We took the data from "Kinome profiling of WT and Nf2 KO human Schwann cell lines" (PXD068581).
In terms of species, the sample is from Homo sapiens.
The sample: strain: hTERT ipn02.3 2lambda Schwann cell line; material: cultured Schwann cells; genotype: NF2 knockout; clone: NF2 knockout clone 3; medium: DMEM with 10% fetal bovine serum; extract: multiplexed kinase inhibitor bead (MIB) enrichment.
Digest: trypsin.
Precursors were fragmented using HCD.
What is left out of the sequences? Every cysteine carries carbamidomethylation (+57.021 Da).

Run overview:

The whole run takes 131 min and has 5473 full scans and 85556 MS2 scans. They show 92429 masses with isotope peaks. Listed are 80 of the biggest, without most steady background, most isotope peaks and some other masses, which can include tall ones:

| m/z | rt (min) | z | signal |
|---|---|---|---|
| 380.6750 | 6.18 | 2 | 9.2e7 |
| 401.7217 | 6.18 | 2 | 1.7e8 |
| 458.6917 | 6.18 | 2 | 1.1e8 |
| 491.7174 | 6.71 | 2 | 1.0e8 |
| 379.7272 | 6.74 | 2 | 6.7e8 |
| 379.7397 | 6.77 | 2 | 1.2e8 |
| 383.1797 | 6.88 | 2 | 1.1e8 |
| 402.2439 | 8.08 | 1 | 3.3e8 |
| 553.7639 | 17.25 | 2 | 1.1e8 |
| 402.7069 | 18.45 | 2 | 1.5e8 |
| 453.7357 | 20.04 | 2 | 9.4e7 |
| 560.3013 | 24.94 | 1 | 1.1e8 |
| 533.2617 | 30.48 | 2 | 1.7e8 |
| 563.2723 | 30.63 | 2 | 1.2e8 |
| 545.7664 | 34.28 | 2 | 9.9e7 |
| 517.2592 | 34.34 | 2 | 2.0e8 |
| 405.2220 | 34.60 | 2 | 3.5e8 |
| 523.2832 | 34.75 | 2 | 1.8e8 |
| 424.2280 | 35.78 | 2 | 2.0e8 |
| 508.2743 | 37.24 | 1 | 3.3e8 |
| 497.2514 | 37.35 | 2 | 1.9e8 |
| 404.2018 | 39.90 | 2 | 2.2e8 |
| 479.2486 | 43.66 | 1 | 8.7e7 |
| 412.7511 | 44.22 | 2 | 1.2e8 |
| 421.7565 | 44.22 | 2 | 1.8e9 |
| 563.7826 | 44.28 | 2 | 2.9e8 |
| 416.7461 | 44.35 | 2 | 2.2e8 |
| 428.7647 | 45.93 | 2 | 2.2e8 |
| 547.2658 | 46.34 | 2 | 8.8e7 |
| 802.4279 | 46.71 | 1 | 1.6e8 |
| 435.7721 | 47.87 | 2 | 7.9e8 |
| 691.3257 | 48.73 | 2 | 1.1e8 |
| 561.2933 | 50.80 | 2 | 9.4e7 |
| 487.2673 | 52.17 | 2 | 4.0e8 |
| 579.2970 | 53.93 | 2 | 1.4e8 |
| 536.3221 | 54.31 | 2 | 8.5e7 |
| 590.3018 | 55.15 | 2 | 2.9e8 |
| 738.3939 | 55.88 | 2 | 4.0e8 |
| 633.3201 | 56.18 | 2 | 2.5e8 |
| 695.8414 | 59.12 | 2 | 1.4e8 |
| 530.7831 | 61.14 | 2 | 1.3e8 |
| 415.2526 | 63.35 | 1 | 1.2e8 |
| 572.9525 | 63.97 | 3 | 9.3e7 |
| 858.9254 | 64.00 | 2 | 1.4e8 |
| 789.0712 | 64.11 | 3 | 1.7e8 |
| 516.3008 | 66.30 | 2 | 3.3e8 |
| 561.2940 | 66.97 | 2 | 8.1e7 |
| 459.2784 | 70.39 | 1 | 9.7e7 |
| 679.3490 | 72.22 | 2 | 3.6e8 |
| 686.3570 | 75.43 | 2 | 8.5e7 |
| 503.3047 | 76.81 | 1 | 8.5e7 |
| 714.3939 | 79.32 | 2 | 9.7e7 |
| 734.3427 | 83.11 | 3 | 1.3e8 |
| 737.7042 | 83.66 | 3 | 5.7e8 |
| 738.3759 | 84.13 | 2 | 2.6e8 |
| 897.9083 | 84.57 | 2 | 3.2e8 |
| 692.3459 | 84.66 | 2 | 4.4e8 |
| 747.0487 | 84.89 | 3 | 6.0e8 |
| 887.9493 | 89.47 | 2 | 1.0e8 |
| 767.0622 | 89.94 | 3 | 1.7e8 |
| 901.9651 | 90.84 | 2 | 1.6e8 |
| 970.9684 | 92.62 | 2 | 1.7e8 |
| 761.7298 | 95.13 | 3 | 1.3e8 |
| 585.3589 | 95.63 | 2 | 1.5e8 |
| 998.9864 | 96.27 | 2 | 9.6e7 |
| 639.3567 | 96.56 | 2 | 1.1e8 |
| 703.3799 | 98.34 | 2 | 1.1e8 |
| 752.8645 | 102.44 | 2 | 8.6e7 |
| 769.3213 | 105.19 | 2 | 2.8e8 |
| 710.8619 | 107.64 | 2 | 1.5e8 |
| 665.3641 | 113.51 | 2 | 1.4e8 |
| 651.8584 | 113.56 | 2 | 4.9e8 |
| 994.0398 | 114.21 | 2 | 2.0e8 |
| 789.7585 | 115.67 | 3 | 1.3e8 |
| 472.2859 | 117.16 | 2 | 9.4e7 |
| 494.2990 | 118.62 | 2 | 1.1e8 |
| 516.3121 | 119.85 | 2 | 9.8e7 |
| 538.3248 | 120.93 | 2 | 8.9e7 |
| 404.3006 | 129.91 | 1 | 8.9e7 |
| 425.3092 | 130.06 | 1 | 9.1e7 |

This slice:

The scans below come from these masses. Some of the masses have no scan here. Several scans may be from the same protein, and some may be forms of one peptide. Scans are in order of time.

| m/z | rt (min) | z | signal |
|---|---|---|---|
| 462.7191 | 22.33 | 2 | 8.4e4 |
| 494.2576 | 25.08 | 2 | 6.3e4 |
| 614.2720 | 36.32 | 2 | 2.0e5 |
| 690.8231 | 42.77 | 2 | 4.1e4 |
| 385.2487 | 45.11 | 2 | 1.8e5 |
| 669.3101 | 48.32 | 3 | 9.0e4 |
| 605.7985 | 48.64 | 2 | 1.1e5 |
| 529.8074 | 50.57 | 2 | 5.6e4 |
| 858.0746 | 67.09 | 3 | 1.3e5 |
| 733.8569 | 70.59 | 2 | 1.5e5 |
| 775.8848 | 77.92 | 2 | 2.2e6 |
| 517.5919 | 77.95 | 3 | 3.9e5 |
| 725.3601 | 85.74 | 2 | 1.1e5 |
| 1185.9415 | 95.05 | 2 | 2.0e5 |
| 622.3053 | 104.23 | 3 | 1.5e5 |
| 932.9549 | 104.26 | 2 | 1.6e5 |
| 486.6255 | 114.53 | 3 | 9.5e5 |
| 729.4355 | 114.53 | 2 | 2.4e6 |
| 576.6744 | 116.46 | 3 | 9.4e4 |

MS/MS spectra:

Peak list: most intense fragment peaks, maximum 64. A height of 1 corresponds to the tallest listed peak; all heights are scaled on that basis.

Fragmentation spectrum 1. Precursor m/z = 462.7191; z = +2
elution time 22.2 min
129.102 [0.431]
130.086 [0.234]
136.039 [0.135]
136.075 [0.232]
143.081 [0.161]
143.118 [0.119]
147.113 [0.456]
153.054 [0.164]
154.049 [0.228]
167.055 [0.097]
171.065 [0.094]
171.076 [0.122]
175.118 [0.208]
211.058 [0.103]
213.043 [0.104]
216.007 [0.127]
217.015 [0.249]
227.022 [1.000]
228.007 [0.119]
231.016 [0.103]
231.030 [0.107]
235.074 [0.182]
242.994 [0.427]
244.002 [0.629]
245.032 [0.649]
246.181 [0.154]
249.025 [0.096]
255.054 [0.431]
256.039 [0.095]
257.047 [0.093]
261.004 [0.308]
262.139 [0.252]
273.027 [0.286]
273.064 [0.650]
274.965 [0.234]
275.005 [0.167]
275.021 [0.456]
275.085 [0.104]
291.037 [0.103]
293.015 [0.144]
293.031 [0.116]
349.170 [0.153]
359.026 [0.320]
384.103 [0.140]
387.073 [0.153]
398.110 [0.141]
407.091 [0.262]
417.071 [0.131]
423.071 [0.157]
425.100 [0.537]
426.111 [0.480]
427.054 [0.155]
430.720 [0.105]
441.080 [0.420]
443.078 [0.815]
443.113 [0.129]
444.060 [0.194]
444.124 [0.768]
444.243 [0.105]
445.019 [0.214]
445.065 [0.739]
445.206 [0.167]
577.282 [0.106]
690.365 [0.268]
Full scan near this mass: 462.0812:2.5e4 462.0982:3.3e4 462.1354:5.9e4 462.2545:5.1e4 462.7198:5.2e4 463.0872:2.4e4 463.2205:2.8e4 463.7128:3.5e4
Shortlist:
  SM[+15.9949]LDSEVK (60%)
  something unlisted (40%)
Peak labels: [(147.113, "y1"), (246.181, "y2"), (577.282, "y5"), (690.365, "y6"), (235.074, "b2"), (129.102, "y1-18"), (130.086, "y1-17"), (444.243, "y4-18"), (171.076, "b2-64"), (430.720, "parent-64^2+")]

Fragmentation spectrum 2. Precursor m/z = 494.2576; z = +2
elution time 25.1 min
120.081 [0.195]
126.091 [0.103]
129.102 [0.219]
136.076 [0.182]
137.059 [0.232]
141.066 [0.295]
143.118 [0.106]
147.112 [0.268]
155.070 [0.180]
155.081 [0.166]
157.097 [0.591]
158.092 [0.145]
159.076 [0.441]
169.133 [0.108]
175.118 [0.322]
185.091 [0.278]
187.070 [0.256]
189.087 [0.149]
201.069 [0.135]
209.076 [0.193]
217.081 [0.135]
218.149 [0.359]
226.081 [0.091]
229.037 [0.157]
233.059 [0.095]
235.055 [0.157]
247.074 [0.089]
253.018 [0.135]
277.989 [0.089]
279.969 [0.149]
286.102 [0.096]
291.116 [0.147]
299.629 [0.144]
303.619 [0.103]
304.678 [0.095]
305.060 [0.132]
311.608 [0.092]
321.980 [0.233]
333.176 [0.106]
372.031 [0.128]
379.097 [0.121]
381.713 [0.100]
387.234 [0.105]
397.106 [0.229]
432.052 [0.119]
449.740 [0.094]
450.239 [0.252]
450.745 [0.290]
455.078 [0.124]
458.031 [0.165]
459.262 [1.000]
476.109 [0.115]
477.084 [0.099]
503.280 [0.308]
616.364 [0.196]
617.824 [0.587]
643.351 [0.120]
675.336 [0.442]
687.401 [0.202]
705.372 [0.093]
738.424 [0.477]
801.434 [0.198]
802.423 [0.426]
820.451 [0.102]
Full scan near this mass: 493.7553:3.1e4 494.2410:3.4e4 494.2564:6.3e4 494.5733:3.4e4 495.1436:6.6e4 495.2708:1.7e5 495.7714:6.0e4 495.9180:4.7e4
Shortlist:
  GQDARERR (60%)
  SPPVM[+15.9949]VAGGR isolated at M+1 (15%)
  something unlisted (25%)
Peak labels, taking the likeliest candidate: [(175.118, "y1"), (616.364, "y4"), (687.401, "y5"), (802.423, "y6"), (158.092, "a2")]

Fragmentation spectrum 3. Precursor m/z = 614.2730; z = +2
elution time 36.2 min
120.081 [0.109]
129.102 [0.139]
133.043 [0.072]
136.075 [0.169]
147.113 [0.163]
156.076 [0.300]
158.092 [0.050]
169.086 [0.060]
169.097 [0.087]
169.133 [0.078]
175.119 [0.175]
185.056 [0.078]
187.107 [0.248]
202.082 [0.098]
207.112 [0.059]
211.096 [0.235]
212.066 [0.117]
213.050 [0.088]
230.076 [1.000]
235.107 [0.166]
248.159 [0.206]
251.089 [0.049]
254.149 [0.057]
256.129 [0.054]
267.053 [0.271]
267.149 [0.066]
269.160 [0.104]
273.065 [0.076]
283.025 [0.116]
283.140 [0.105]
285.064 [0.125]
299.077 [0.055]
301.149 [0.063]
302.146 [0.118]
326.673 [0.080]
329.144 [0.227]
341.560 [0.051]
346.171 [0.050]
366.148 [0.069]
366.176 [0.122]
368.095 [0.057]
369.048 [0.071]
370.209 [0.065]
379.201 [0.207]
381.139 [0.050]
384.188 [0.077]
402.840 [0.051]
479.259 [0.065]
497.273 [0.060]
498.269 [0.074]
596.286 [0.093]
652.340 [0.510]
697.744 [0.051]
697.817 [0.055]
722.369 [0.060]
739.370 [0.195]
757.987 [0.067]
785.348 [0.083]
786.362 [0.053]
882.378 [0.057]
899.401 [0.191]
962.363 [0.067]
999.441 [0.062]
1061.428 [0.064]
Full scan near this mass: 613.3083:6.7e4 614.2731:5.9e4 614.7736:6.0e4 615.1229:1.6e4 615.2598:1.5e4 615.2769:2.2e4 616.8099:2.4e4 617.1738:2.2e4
Shortlist:
  DNVCSPGGATIH (99%)
Peak labels: [(156.076, "y1"), (269.160, "y2"), (370.209, "y3"), (498.269, "y5"), (652.340, "y7"), (326.673, "y7^2+"), (739.370, "y8"), (899.401, "y9"), (230.076, "b2"), (329.144, "b3"), (212.066, "b2-18"), (213.050, "b2-17"), (202.082, "a2"), (301.149, "a3"), (283.140, "int PGGA"), (384.188, "int PGGAT"), (497.273, "int PGGATI"), (133.043, "imm(C(cam))")]

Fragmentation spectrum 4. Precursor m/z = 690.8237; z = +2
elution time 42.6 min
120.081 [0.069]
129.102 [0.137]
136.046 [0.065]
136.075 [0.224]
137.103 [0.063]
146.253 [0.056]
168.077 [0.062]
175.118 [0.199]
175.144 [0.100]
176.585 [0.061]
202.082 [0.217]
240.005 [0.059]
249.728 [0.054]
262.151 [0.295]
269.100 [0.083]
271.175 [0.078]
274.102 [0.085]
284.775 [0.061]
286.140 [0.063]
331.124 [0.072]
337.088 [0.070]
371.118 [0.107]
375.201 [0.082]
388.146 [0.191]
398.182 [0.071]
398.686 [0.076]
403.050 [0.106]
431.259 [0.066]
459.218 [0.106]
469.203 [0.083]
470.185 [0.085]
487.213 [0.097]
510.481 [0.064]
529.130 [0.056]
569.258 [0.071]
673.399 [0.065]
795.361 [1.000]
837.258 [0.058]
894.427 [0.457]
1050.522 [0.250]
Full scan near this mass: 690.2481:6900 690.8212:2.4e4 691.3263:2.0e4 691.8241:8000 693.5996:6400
Shortlist:
  NSEGVVPASYDSR (99%)
Peak labels: [(175.118, "y1"), (262.151, "y2"), (795.361, "y7"), (398.182, "y7^2+"), (894.427, "y8"), (1050.522, "y10"), (202.082, "b2"), (331.124, "b3"), (388.146, "b4"), (487.213, "b5"), (371.118, "b4-17"), (469.203, "b5-18"), (470.185, "b5-17"), (569.258, "b6-17"), (459.218, "a5"), (274.102, "int SEG"), (286.140, "int EGV"), (136.075, "imm(Y)")]

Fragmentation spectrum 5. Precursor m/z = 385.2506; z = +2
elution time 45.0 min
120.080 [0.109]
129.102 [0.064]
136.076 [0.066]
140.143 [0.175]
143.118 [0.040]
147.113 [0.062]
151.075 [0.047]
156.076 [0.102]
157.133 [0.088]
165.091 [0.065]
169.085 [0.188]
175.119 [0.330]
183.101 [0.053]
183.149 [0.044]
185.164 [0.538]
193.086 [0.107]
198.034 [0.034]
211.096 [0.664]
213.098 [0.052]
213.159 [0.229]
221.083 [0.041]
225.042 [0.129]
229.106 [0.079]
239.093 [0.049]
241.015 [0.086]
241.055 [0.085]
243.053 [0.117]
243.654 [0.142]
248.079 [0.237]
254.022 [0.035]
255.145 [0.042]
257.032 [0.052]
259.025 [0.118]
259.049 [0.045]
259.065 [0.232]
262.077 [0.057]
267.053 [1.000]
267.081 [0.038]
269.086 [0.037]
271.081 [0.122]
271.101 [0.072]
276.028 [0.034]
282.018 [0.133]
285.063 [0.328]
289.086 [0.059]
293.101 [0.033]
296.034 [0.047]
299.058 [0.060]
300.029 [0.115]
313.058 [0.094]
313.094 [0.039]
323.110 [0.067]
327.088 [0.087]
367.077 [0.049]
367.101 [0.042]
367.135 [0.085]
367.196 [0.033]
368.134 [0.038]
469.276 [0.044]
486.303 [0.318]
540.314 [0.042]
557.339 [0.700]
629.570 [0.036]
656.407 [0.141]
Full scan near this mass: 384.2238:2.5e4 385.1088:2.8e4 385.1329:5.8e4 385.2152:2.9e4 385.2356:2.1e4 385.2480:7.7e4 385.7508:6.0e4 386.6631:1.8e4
Shortlist:
  LVAPTLR (95%)
Peak labels: [(175.119, "y1"), (486.303, "y4"), (243.654, "y4^2+"), (557.339, "y5"), (656.407, "y6"), (213.159, "b2"), (469.276, "y4-17"), (540.314, "y5-17"), (185.164, "a2")]

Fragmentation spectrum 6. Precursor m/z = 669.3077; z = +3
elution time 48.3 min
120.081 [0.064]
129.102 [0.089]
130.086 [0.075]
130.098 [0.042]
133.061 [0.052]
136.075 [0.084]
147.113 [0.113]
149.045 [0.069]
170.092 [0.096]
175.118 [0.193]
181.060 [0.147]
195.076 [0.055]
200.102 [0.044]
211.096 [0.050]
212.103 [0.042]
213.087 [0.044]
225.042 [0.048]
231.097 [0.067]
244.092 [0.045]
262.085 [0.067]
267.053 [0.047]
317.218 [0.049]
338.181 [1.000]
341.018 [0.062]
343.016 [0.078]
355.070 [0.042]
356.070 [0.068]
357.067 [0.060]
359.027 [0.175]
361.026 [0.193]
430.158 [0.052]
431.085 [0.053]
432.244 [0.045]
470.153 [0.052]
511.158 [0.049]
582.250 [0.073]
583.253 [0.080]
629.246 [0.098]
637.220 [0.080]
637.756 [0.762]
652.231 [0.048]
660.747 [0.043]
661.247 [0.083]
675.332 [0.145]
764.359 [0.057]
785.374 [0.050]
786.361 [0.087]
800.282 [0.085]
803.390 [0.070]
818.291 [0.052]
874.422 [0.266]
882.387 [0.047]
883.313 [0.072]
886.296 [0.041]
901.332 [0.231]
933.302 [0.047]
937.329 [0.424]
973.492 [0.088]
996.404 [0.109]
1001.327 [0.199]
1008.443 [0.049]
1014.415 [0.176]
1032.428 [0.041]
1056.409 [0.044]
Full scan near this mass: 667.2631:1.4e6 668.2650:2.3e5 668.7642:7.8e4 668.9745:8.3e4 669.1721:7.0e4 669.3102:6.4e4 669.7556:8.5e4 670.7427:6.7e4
Shortlist:
  EEDSGHYTIVAQNEDAVK isolated at M+1 (90%)
Peak labels: [(147.113, "y1"), (317.218, "y3"), (432.244, "y4"), (675.332, "y6"), (803.390, "y7"), (874.422, "y8"), (973.492, "y9"), (818.291, "b7"), (1032.428, "b9"), (129.102, "y1-18"), (130.086, "y1-17"), (785.374, "y7-18"), (786.361, "y7-17"), (637.220, "b6-18"), (800.282, "b7-18"), (901.332, "b8-18"), (1014.415, "b9-18"), (231.097, "a2"), (430.158, "int NEDA"), (136.075, "imm(Y)")]

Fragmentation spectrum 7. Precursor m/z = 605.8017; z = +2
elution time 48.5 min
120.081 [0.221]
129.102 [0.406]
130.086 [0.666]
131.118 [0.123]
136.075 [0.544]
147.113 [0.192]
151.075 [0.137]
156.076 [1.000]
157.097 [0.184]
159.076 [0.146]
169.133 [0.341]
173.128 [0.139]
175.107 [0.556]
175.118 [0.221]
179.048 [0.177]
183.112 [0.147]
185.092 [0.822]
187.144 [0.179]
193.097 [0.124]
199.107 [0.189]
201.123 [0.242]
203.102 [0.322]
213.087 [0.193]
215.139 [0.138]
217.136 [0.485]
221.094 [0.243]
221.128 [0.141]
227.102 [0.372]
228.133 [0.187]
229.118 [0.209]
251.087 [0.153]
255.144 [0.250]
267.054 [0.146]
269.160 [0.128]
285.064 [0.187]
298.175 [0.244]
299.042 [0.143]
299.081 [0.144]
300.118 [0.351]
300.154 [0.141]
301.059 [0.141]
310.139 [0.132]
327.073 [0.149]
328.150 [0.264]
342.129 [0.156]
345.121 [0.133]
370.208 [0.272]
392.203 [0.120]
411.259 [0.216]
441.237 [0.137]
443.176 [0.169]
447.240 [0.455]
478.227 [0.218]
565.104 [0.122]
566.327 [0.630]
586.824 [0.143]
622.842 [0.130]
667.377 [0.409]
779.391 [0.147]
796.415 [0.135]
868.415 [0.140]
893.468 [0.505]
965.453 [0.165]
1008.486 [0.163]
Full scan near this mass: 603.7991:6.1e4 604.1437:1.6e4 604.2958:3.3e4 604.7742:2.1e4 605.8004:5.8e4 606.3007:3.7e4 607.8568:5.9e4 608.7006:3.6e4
Shortlist:
  TTDPETPVTLH (99%)
Peak labels: [(156.076, "y1"), (269.160, "y2"), (370.208, "y3"), (566.327, "y5"), (667.377, "y6"), (796.415, "y7"), (893.468, "y8"), (447.240, "y8^2+"), (1008.486, "y9"), (203.102, "b2"), (185.092, "b2-18"), (300.118, "b3-18"), (175.107, "a2"), (298.175, "int TPV"), (310.139, "int PET-18"), (328.150, "int PET"), (342.129, "int DPE"), (411.259, "int PVTL"), (443.176, "int TDPE")]

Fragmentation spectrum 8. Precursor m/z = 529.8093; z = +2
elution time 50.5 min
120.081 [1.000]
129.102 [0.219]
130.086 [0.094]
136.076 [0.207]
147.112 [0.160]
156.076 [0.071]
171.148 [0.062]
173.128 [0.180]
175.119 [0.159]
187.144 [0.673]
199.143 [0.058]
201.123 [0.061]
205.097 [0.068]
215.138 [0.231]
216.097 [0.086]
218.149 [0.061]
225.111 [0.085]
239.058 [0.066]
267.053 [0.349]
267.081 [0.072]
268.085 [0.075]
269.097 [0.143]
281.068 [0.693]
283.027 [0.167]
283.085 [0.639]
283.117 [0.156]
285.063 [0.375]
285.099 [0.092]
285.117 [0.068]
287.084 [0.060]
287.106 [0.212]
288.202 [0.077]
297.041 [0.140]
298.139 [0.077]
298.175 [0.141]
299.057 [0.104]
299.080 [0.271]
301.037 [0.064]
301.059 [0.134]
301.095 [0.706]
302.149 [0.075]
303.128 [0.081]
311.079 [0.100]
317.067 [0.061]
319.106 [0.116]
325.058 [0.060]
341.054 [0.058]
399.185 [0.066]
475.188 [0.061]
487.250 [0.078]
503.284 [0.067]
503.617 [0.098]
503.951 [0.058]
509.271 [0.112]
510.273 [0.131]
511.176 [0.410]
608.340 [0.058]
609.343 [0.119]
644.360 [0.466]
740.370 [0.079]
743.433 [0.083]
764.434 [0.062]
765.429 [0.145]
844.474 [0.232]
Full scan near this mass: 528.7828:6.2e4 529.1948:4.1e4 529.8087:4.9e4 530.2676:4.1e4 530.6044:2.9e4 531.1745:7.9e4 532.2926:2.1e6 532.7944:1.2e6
Shortlist:
  TLTVPEATVK (70%)
  something unlisted (30%)
Peak labels: [(147.112, "y1"), (644.360, "y6"), (743.433, "y7"), (844.474, "y8"), (215.138, "b2"), (129.102, "y1-18"), (130.086, "y1-17"), (298.175, "b3-18"), (187.144, "a2")]

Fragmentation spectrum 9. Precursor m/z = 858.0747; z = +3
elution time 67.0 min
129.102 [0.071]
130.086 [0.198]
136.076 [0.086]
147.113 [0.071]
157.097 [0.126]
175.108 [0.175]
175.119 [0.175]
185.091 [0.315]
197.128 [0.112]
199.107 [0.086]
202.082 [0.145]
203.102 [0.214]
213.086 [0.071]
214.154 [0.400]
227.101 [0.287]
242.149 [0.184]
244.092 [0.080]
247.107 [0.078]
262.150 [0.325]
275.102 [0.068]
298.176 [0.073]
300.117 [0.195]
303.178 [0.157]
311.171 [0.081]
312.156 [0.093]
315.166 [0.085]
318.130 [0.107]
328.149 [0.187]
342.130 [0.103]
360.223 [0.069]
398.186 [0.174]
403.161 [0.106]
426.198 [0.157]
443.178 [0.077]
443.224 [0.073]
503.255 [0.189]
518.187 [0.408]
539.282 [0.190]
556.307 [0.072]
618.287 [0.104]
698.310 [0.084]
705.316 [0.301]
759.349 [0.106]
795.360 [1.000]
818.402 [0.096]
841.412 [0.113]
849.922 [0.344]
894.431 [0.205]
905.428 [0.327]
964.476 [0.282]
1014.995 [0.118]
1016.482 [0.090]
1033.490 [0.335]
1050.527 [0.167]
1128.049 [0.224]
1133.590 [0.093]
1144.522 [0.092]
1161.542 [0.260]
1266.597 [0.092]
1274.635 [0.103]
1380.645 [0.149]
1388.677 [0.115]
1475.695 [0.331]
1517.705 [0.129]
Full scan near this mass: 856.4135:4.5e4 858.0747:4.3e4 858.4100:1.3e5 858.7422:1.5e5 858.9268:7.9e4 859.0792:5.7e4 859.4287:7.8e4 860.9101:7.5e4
Compared with scan 4, this peptide measures about 1191.57 Da heavier. Recurring here: that scan's y1, y2, y7, y7^2+, y8 and y10.
Shortlist:
  TTDPETPVTLHNSEGVVPASYDSR (99%)
Peak labels: [(175.119, "y1"), (262.150, "y2"), (698.310, "y6"), (795.360, "y7"), (398.186, "y7^2+"), (894.431, "y8"), (1050.527, "y10"), (1266.597, "y12"), (1380.645, "y13"), (1517.705, "y14"), (759.349, "y14^2+"), (964.476, "y18^2+"), (1014.995, "y19^2+"), (1128.049, "y21^2+"), (203.102, "b2"), (318.130, "b3"), (1033.490, "y10-17"), (1161.542, "y11-18"), (185.091, "b2-18"), (300.117, "b3-18"), (175.108, "a2"), (129.102, "int GV-28"), (157.097, "int GV"), (197.128, "int PV"), (199.107, "int TP"), (202.082, "int NS"), (213.086, "int DP"), (227.101, "int PE"), (298.176, "int TPV"), (328.149, "int PET"), (342.130, "int DPE"), (443.178, "int TDPE"), (136.076, "imm(Y)")]
Probable co-eluting peptide: QISNLQQSISDAEQR [z=2] - b2 242.149, y2 303.178, b4 443.224, y4 503.255, b5 556.307, y5 618.287, y6 705.316, y7 818.402, y8 905.428, y11 1274.635, y12 1388.677

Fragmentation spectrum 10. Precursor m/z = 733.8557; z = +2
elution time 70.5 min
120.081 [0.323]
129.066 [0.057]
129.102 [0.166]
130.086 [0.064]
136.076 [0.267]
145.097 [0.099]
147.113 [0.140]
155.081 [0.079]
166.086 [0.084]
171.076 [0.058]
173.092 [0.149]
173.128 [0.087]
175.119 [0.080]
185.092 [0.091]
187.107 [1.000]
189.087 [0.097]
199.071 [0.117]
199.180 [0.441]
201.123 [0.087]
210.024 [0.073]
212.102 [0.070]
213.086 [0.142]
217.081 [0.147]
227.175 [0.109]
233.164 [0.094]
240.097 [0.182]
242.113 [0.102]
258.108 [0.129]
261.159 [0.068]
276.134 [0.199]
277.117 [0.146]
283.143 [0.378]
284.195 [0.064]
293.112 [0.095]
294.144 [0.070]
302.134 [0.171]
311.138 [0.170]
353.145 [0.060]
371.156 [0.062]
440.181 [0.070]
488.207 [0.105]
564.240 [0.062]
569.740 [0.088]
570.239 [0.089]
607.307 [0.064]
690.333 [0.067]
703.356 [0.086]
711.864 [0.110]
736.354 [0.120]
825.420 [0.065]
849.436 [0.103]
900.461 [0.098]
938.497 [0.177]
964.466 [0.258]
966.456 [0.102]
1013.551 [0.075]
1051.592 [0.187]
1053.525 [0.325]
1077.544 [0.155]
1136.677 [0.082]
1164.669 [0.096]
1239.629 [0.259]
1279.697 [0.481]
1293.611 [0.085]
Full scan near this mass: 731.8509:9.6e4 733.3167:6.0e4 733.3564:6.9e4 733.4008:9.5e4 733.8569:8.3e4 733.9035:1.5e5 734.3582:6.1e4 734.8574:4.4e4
Shortlist:
  ATSELDLEM[+15.9949]EALK isolated at M+1 (99%)
Peak labels: [(147.113, "y1"), (607.307, "y5"), (736.354, "y6"), (849.436, "y7"), (964.466, "y8"), (1077.544, "y9"), (1293.611, "y11"), (173.092, "b2"), (129.102, "y1-18"), (130.086, "y1-17"), (900.461, "y8-64"), (1013.551, "y9-64"), (155.081, "b2-18"), (242.113, "b3-18"), (371.156, "b4-18"), (145.097, "a2")]

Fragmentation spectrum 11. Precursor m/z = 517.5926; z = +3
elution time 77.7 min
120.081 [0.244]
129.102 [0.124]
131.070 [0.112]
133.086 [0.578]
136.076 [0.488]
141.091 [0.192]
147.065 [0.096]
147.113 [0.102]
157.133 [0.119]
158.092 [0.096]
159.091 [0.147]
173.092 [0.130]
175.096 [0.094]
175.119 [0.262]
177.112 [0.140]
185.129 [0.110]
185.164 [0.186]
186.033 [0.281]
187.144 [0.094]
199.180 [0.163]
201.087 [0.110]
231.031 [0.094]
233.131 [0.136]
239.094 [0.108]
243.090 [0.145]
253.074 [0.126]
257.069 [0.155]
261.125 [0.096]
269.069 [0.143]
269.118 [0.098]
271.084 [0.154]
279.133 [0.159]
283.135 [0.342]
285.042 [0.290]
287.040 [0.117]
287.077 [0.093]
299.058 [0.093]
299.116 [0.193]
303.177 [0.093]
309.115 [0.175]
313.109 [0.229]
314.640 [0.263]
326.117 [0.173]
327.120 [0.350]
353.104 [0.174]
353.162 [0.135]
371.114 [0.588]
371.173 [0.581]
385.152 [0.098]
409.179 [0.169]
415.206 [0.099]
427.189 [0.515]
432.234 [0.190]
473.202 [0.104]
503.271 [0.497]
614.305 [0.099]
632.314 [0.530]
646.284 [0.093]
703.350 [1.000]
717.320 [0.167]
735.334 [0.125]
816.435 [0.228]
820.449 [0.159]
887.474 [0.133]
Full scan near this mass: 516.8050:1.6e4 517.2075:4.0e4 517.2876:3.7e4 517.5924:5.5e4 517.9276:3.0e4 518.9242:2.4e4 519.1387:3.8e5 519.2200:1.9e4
Shortlist:
  M[+15.9949]LSNTTAIAEAWAR (99%)
Peak labels: [(175.119, "y1"), (432.234, "y3"), (503.271, "y4"), (632.314, "y5"), (703.350, "y6"), (816.435, "y7"), (887.474, "y8"), (261.125, "b2"), (735.334, "b7"), (158.092, "y1-17"), (415.206, "y3-17"), (614.305, "y5-18"), (646.284, "b6-18"), (717.320, "b7-18"), (233.131, "a2"), (159.091, "imm(W)")]

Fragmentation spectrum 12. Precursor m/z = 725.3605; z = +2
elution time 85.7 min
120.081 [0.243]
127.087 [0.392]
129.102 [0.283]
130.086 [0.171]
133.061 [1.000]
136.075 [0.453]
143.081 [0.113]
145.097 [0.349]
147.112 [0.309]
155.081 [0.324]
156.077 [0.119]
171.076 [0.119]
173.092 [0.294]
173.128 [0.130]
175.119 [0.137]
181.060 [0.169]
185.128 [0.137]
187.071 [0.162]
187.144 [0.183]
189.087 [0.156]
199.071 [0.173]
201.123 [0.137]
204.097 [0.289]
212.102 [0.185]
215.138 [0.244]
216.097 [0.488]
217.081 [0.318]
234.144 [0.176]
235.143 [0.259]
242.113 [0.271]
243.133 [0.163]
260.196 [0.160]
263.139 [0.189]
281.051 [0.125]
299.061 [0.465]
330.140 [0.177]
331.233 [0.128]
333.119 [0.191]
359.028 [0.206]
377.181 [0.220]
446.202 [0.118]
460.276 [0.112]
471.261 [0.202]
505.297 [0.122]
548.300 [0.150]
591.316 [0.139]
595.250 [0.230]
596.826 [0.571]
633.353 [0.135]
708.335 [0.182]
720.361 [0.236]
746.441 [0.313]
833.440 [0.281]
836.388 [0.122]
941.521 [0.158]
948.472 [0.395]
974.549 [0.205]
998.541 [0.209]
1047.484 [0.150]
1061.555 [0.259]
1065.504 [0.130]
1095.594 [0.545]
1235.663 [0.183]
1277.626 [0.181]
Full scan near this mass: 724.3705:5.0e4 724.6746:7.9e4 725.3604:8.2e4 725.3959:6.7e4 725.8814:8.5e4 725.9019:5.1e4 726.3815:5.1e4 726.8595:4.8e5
Shortlist:
  ATSELDLEMEALK (99%)
Peak labels: [(147.112, "y1"), (260.196, "y2"), (331.233, "y3"), (460.276, "y4"), (591.316, "y5"), (720.361, "y6"), (833.440, "y7"), (948.472, "y8"), (1061.555, "y9"), (1277.626, "y11"), (173.092, "b2"), (129.102, "y1-18"), (130.086, "y1-17"), (155.081, "b2-18"), (242.113, "b3-18"), (145.097, "a2")]
Probable co-eluting peptide: SQNFDILQSAISK [z=2] - b2 216.097, y2 234.144, b3 330.140, y5 505.297, y6 633.353, y7 746.441, y9 974.549, y11 1235.663

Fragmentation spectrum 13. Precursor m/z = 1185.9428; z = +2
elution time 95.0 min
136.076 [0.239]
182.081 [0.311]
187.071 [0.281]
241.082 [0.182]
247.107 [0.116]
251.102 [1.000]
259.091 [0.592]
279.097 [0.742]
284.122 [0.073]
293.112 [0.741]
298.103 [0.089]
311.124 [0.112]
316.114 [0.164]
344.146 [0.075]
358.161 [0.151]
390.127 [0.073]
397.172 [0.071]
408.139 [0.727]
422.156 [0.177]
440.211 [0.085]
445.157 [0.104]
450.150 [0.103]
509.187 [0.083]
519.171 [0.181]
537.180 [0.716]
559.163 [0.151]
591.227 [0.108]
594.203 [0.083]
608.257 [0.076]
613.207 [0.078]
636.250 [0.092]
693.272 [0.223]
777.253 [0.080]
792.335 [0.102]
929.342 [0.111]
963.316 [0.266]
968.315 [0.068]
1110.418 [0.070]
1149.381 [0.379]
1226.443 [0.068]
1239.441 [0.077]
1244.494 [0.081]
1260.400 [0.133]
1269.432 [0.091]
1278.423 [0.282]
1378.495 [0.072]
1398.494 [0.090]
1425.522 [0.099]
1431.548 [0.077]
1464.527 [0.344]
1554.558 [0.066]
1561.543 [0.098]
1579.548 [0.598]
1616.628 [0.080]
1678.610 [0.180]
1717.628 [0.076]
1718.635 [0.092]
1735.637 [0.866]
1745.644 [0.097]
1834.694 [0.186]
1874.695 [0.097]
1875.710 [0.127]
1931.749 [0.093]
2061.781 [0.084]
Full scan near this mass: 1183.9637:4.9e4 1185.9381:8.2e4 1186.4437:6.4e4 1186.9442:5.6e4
Shortlist:
  DYEEVGVDSVEGEGEEEGEEY, carrying a sodium ion in place of a proton (+21.982 Da) at an undetermined site (90%)
Peak labels: [(182.081, "y1"), (311.124, "y2"), (777.253, "y6"), (963.316, "y8"), (1149.381, "y10"), (1278.423, "y11"), (1464.527, "y13"), (1579.548, "y14"), (1678.610, "y15"), (1735.637, "y16"), (1834.694, "y17"), (279.097, "b2"), (408.139, "b3"), (537.180, "b4"), (636.250, "b5"), (693.272, "b6"), (792.335, "b7"), (1745.644, "b16"), (1874.695, "b17"), (293.112, "y2-18"), (422.156, "y3-18"), (1260.400, "y11-18"), (1561.543, "y14-18"), (1717.628, "y16-18"), (390.127, "b3-18"), (519.171, "b4-18"), (251.102, "a2"), (509.187, "a4"), (608.257, "a5"), (187.071, "int EG"), (241.082, "int EE-18"), (259.091, "int EE"), (298.103, "int EGE-18"), (316.114, "int EGE"), (358.161, "int EEV"), (445.157, "int EGEE"), (136.076, "imm(Y)"), (1718.635, "y16-18 isotope"), (1875.710, "b17 isotope")]

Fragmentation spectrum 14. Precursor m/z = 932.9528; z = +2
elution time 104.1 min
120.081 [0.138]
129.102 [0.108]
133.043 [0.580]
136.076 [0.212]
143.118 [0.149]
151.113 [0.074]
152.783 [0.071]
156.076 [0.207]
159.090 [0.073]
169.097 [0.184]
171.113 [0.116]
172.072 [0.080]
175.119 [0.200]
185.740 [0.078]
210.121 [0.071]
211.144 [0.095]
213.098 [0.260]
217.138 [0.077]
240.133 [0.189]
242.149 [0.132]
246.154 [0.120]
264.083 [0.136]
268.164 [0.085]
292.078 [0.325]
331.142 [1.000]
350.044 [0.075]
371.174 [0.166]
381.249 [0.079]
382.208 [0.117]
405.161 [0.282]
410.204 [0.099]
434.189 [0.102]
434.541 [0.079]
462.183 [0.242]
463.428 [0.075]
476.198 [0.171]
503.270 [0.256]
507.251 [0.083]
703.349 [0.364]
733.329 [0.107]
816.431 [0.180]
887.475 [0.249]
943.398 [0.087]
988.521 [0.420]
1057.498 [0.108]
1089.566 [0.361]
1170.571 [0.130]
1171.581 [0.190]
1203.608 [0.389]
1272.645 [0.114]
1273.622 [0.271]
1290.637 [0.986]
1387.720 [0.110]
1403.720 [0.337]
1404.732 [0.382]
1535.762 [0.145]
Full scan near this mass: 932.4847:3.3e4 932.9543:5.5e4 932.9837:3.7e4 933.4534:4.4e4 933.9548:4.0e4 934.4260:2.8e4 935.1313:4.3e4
Against scan 11, the neutral mass is about 314.14 Da heavier. Recurring here: scan 11's y1, y4, y6, y7 and y8.
Shortlist:
  AVCMLSNTTAIAEAWAR (99%)
Peak labels: [(175.119, "y1"), (246.154, "y2"), (503.270, "y4"), (703.349, "y6"), (816.431, "y7"), (887.475, "y8"), (988.521, "y9"), (1089.566, "y10"), (1203.608, "y11"), (1290.637, "y12"), (1403.720, "y13"), (171.113, "b2"), (331.142, "b3"), (462.183, "b4"), (1273.622, "y12-17"), (143.118, "a2"), (434.189, "a4"), (264.083, "int CM-28"), (292.078, "int CM"), (405.161, "int CML"), (133.043, "imm(C(cam))"), (159.090, "imm(W)"), (1404.732, "y13 isotope")]

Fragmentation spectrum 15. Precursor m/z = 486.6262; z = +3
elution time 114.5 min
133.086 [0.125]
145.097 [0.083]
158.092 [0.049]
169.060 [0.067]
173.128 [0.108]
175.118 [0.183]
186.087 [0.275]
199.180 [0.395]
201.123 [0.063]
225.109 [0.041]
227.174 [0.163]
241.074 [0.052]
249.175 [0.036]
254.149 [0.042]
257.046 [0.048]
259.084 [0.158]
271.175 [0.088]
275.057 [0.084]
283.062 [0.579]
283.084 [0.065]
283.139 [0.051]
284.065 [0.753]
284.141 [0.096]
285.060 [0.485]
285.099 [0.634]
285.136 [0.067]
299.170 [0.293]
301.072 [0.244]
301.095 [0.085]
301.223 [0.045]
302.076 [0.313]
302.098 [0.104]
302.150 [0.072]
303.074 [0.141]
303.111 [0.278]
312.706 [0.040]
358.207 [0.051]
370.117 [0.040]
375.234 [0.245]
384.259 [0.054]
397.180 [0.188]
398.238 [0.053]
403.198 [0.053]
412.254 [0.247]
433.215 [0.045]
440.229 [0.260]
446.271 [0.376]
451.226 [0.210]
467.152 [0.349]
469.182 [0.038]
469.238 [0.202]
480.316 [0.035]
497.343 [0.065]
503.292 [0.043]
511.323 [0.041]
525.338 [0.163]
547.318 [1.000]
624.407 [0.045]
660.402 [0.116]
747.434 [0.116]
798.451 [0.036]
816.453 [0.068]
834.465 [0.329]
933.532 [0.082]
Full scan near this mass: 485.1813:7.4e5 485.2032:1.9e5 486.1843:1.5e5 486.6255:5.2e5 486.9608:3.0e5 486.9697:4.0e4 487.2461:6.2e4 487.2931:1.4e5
Shortlist:
  LIGQIVSSITASLR (99%)
Peak labels: [(175.118, "y1"), (375.234, "y3"), (446.271, "y4"), (547.318, "y5"), (660.402, "y6"), (747.434, "y7"), (834.465, "y8"), (933.532, "y9"), (227.174, "b2"), (412.254, "b4"), (525.338, "b5"), (624.407, "b6"), (158.092, "y1-17"), (271.175, "y2-17"), (358.207, "y3-17"), (816.453, "y8-18"), (199.180, "a2"), (384.259, "a4"), (497.343, "a5"), (299.170, "int IGQ"), (398.238, "int GQIV")]

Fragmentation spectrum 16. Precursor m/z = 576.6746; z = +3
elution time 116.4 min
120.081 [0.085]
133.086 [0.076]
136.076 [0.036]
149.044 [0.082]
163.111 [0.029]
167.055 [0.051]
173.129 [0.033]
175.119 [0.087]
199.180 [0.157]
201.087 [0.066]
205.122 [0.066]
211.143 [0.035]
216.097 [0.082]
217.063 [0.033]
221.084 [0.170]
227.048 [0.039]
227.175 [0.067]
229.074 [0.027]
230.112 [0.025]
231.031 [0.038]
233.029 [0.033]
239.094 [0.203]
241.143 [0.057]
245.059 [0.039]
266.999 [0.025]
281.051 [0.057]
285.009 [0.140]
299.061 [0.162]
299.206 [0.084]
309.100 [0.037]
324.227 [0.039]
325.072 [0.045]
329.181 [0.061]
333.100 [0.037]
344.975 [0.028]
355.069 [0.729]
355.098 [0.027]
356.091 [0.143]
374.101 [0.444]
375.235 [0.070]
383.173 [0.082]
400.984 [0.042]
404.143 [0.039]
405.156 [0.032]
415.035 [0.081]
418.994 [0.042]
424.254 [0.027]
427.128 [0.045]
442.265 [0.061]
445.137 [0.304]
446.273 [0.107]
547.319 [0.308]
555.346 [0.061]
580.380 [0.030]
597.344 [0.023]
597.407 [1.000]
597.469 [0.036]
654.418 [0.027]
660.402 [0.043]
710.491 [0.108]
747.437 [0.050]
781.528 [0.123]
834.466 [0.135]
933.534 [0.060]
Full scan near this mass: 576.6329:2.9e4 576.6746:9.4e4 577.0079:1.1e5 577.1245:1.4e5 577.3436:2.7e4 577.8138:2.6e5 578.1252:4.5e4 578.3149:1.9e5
Against scan 15, this peptide measures about 270.15 Da heavier. Shared peaks include that scan's y1, y3, y4, y5, y6, y7, y8 and y9.
Shortlist:
  NRLIGQIVSSITASLR (90%)
Peak labels: [(175.119, "y1"), (375.235, "y3"), (446.273, "y4"), (547.319, "y5"), (660.402, "y6"), (747.437, "y7"), (834.466, "y8"), (933.534, "y9")]

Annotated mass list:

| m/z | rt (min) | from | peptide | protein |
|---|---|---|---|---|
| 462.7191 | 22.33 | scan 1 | SM[+15.9949]LDSEVK (uncertain) | PDGFRA, if the peptide is right |
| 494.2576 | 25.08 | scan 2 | GQDARERR (uncertain) | ARHGEF18, if the peptide is right |
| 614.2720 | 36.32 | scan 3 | DNVCSPGGATIH | PYCR2 |
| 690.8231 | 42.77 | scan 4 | NSEGVVPASYDSR | PDGFRA |
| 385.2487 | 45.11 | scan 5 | LVAPTLR | PDGFRA |
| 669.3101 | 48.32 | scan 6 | EEDSGHYTIVAQNEDAVK isolated at M+1 | PDGFRA |
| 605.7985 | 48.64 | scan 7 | TTDPETPVTLH | PDGFRA |
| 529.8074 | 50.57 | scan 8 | TLTVPEATVK (uncertain) | PDGFRA, if the peptide is right |
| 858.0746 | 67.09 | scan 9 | TTDPETPVTLHNSEGVVPASYDSR | PDGFRA |
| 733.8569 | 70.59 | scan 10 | ATSELDLEM[+15.9949]EALK isolated at M+1 | PDGFRA |
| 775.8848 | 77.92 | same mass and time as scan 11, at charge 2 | M[+15.9949]LSNTTAIAEAWAR | TUBA1A (or a close relative) |
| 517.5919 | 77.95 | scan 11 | M[+15.9949]LSNTTAIAEAWAR | TUBA1A (or a close relative) |
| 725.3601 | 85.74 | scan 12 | ATSELDLEMEALK | PDGFRA |
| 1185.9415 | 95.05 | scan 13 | DYEEVGVDSVEGEGEEEGEEY and a sodium ion in place of a proton (+21.982 Da), position not fixed by the fragments | TUBA1A (or a close relative) |
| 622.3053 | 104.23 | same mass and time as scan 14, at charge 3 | AVCMLSNTTAIAEAWAR | TUBA1A (or a close relative) |
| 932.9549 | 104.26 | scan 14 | AVCMLSNTTAIAEAWAR | TUBA1A (or a close relative) |
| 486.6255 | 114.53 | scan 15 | LIGQIVSSITASLR | TUBA1A (or a close relative) |
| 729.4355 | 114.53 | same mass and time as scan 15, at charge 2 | LIGQIVSSITASLR | TUBA1A (or a close relative) |
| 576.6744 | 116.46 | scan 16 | NRLIGQIVSSITASLR | TUBA1A (or a close relative) |

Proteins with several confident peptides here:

- Scans 4, 5, 6, 7, 9, 10 and 12: 6 peptides of Platelet-derived growth factor receptor alpha (PDGFRA, P16234). These scans cover residues 152-175, 210-222, 386-403 and 516-522 of its 1089 residues. Scans 1 and 8 may belong here too.
- Scans 11, 13, 14, 15 and 16: 5 peptides of Tubulin alpha-1A chain (TUBA1A, Q71U36). These scans cover residues 228-243, 374-390 and 431-451 of its 451 residues. Each could also come from a close relative.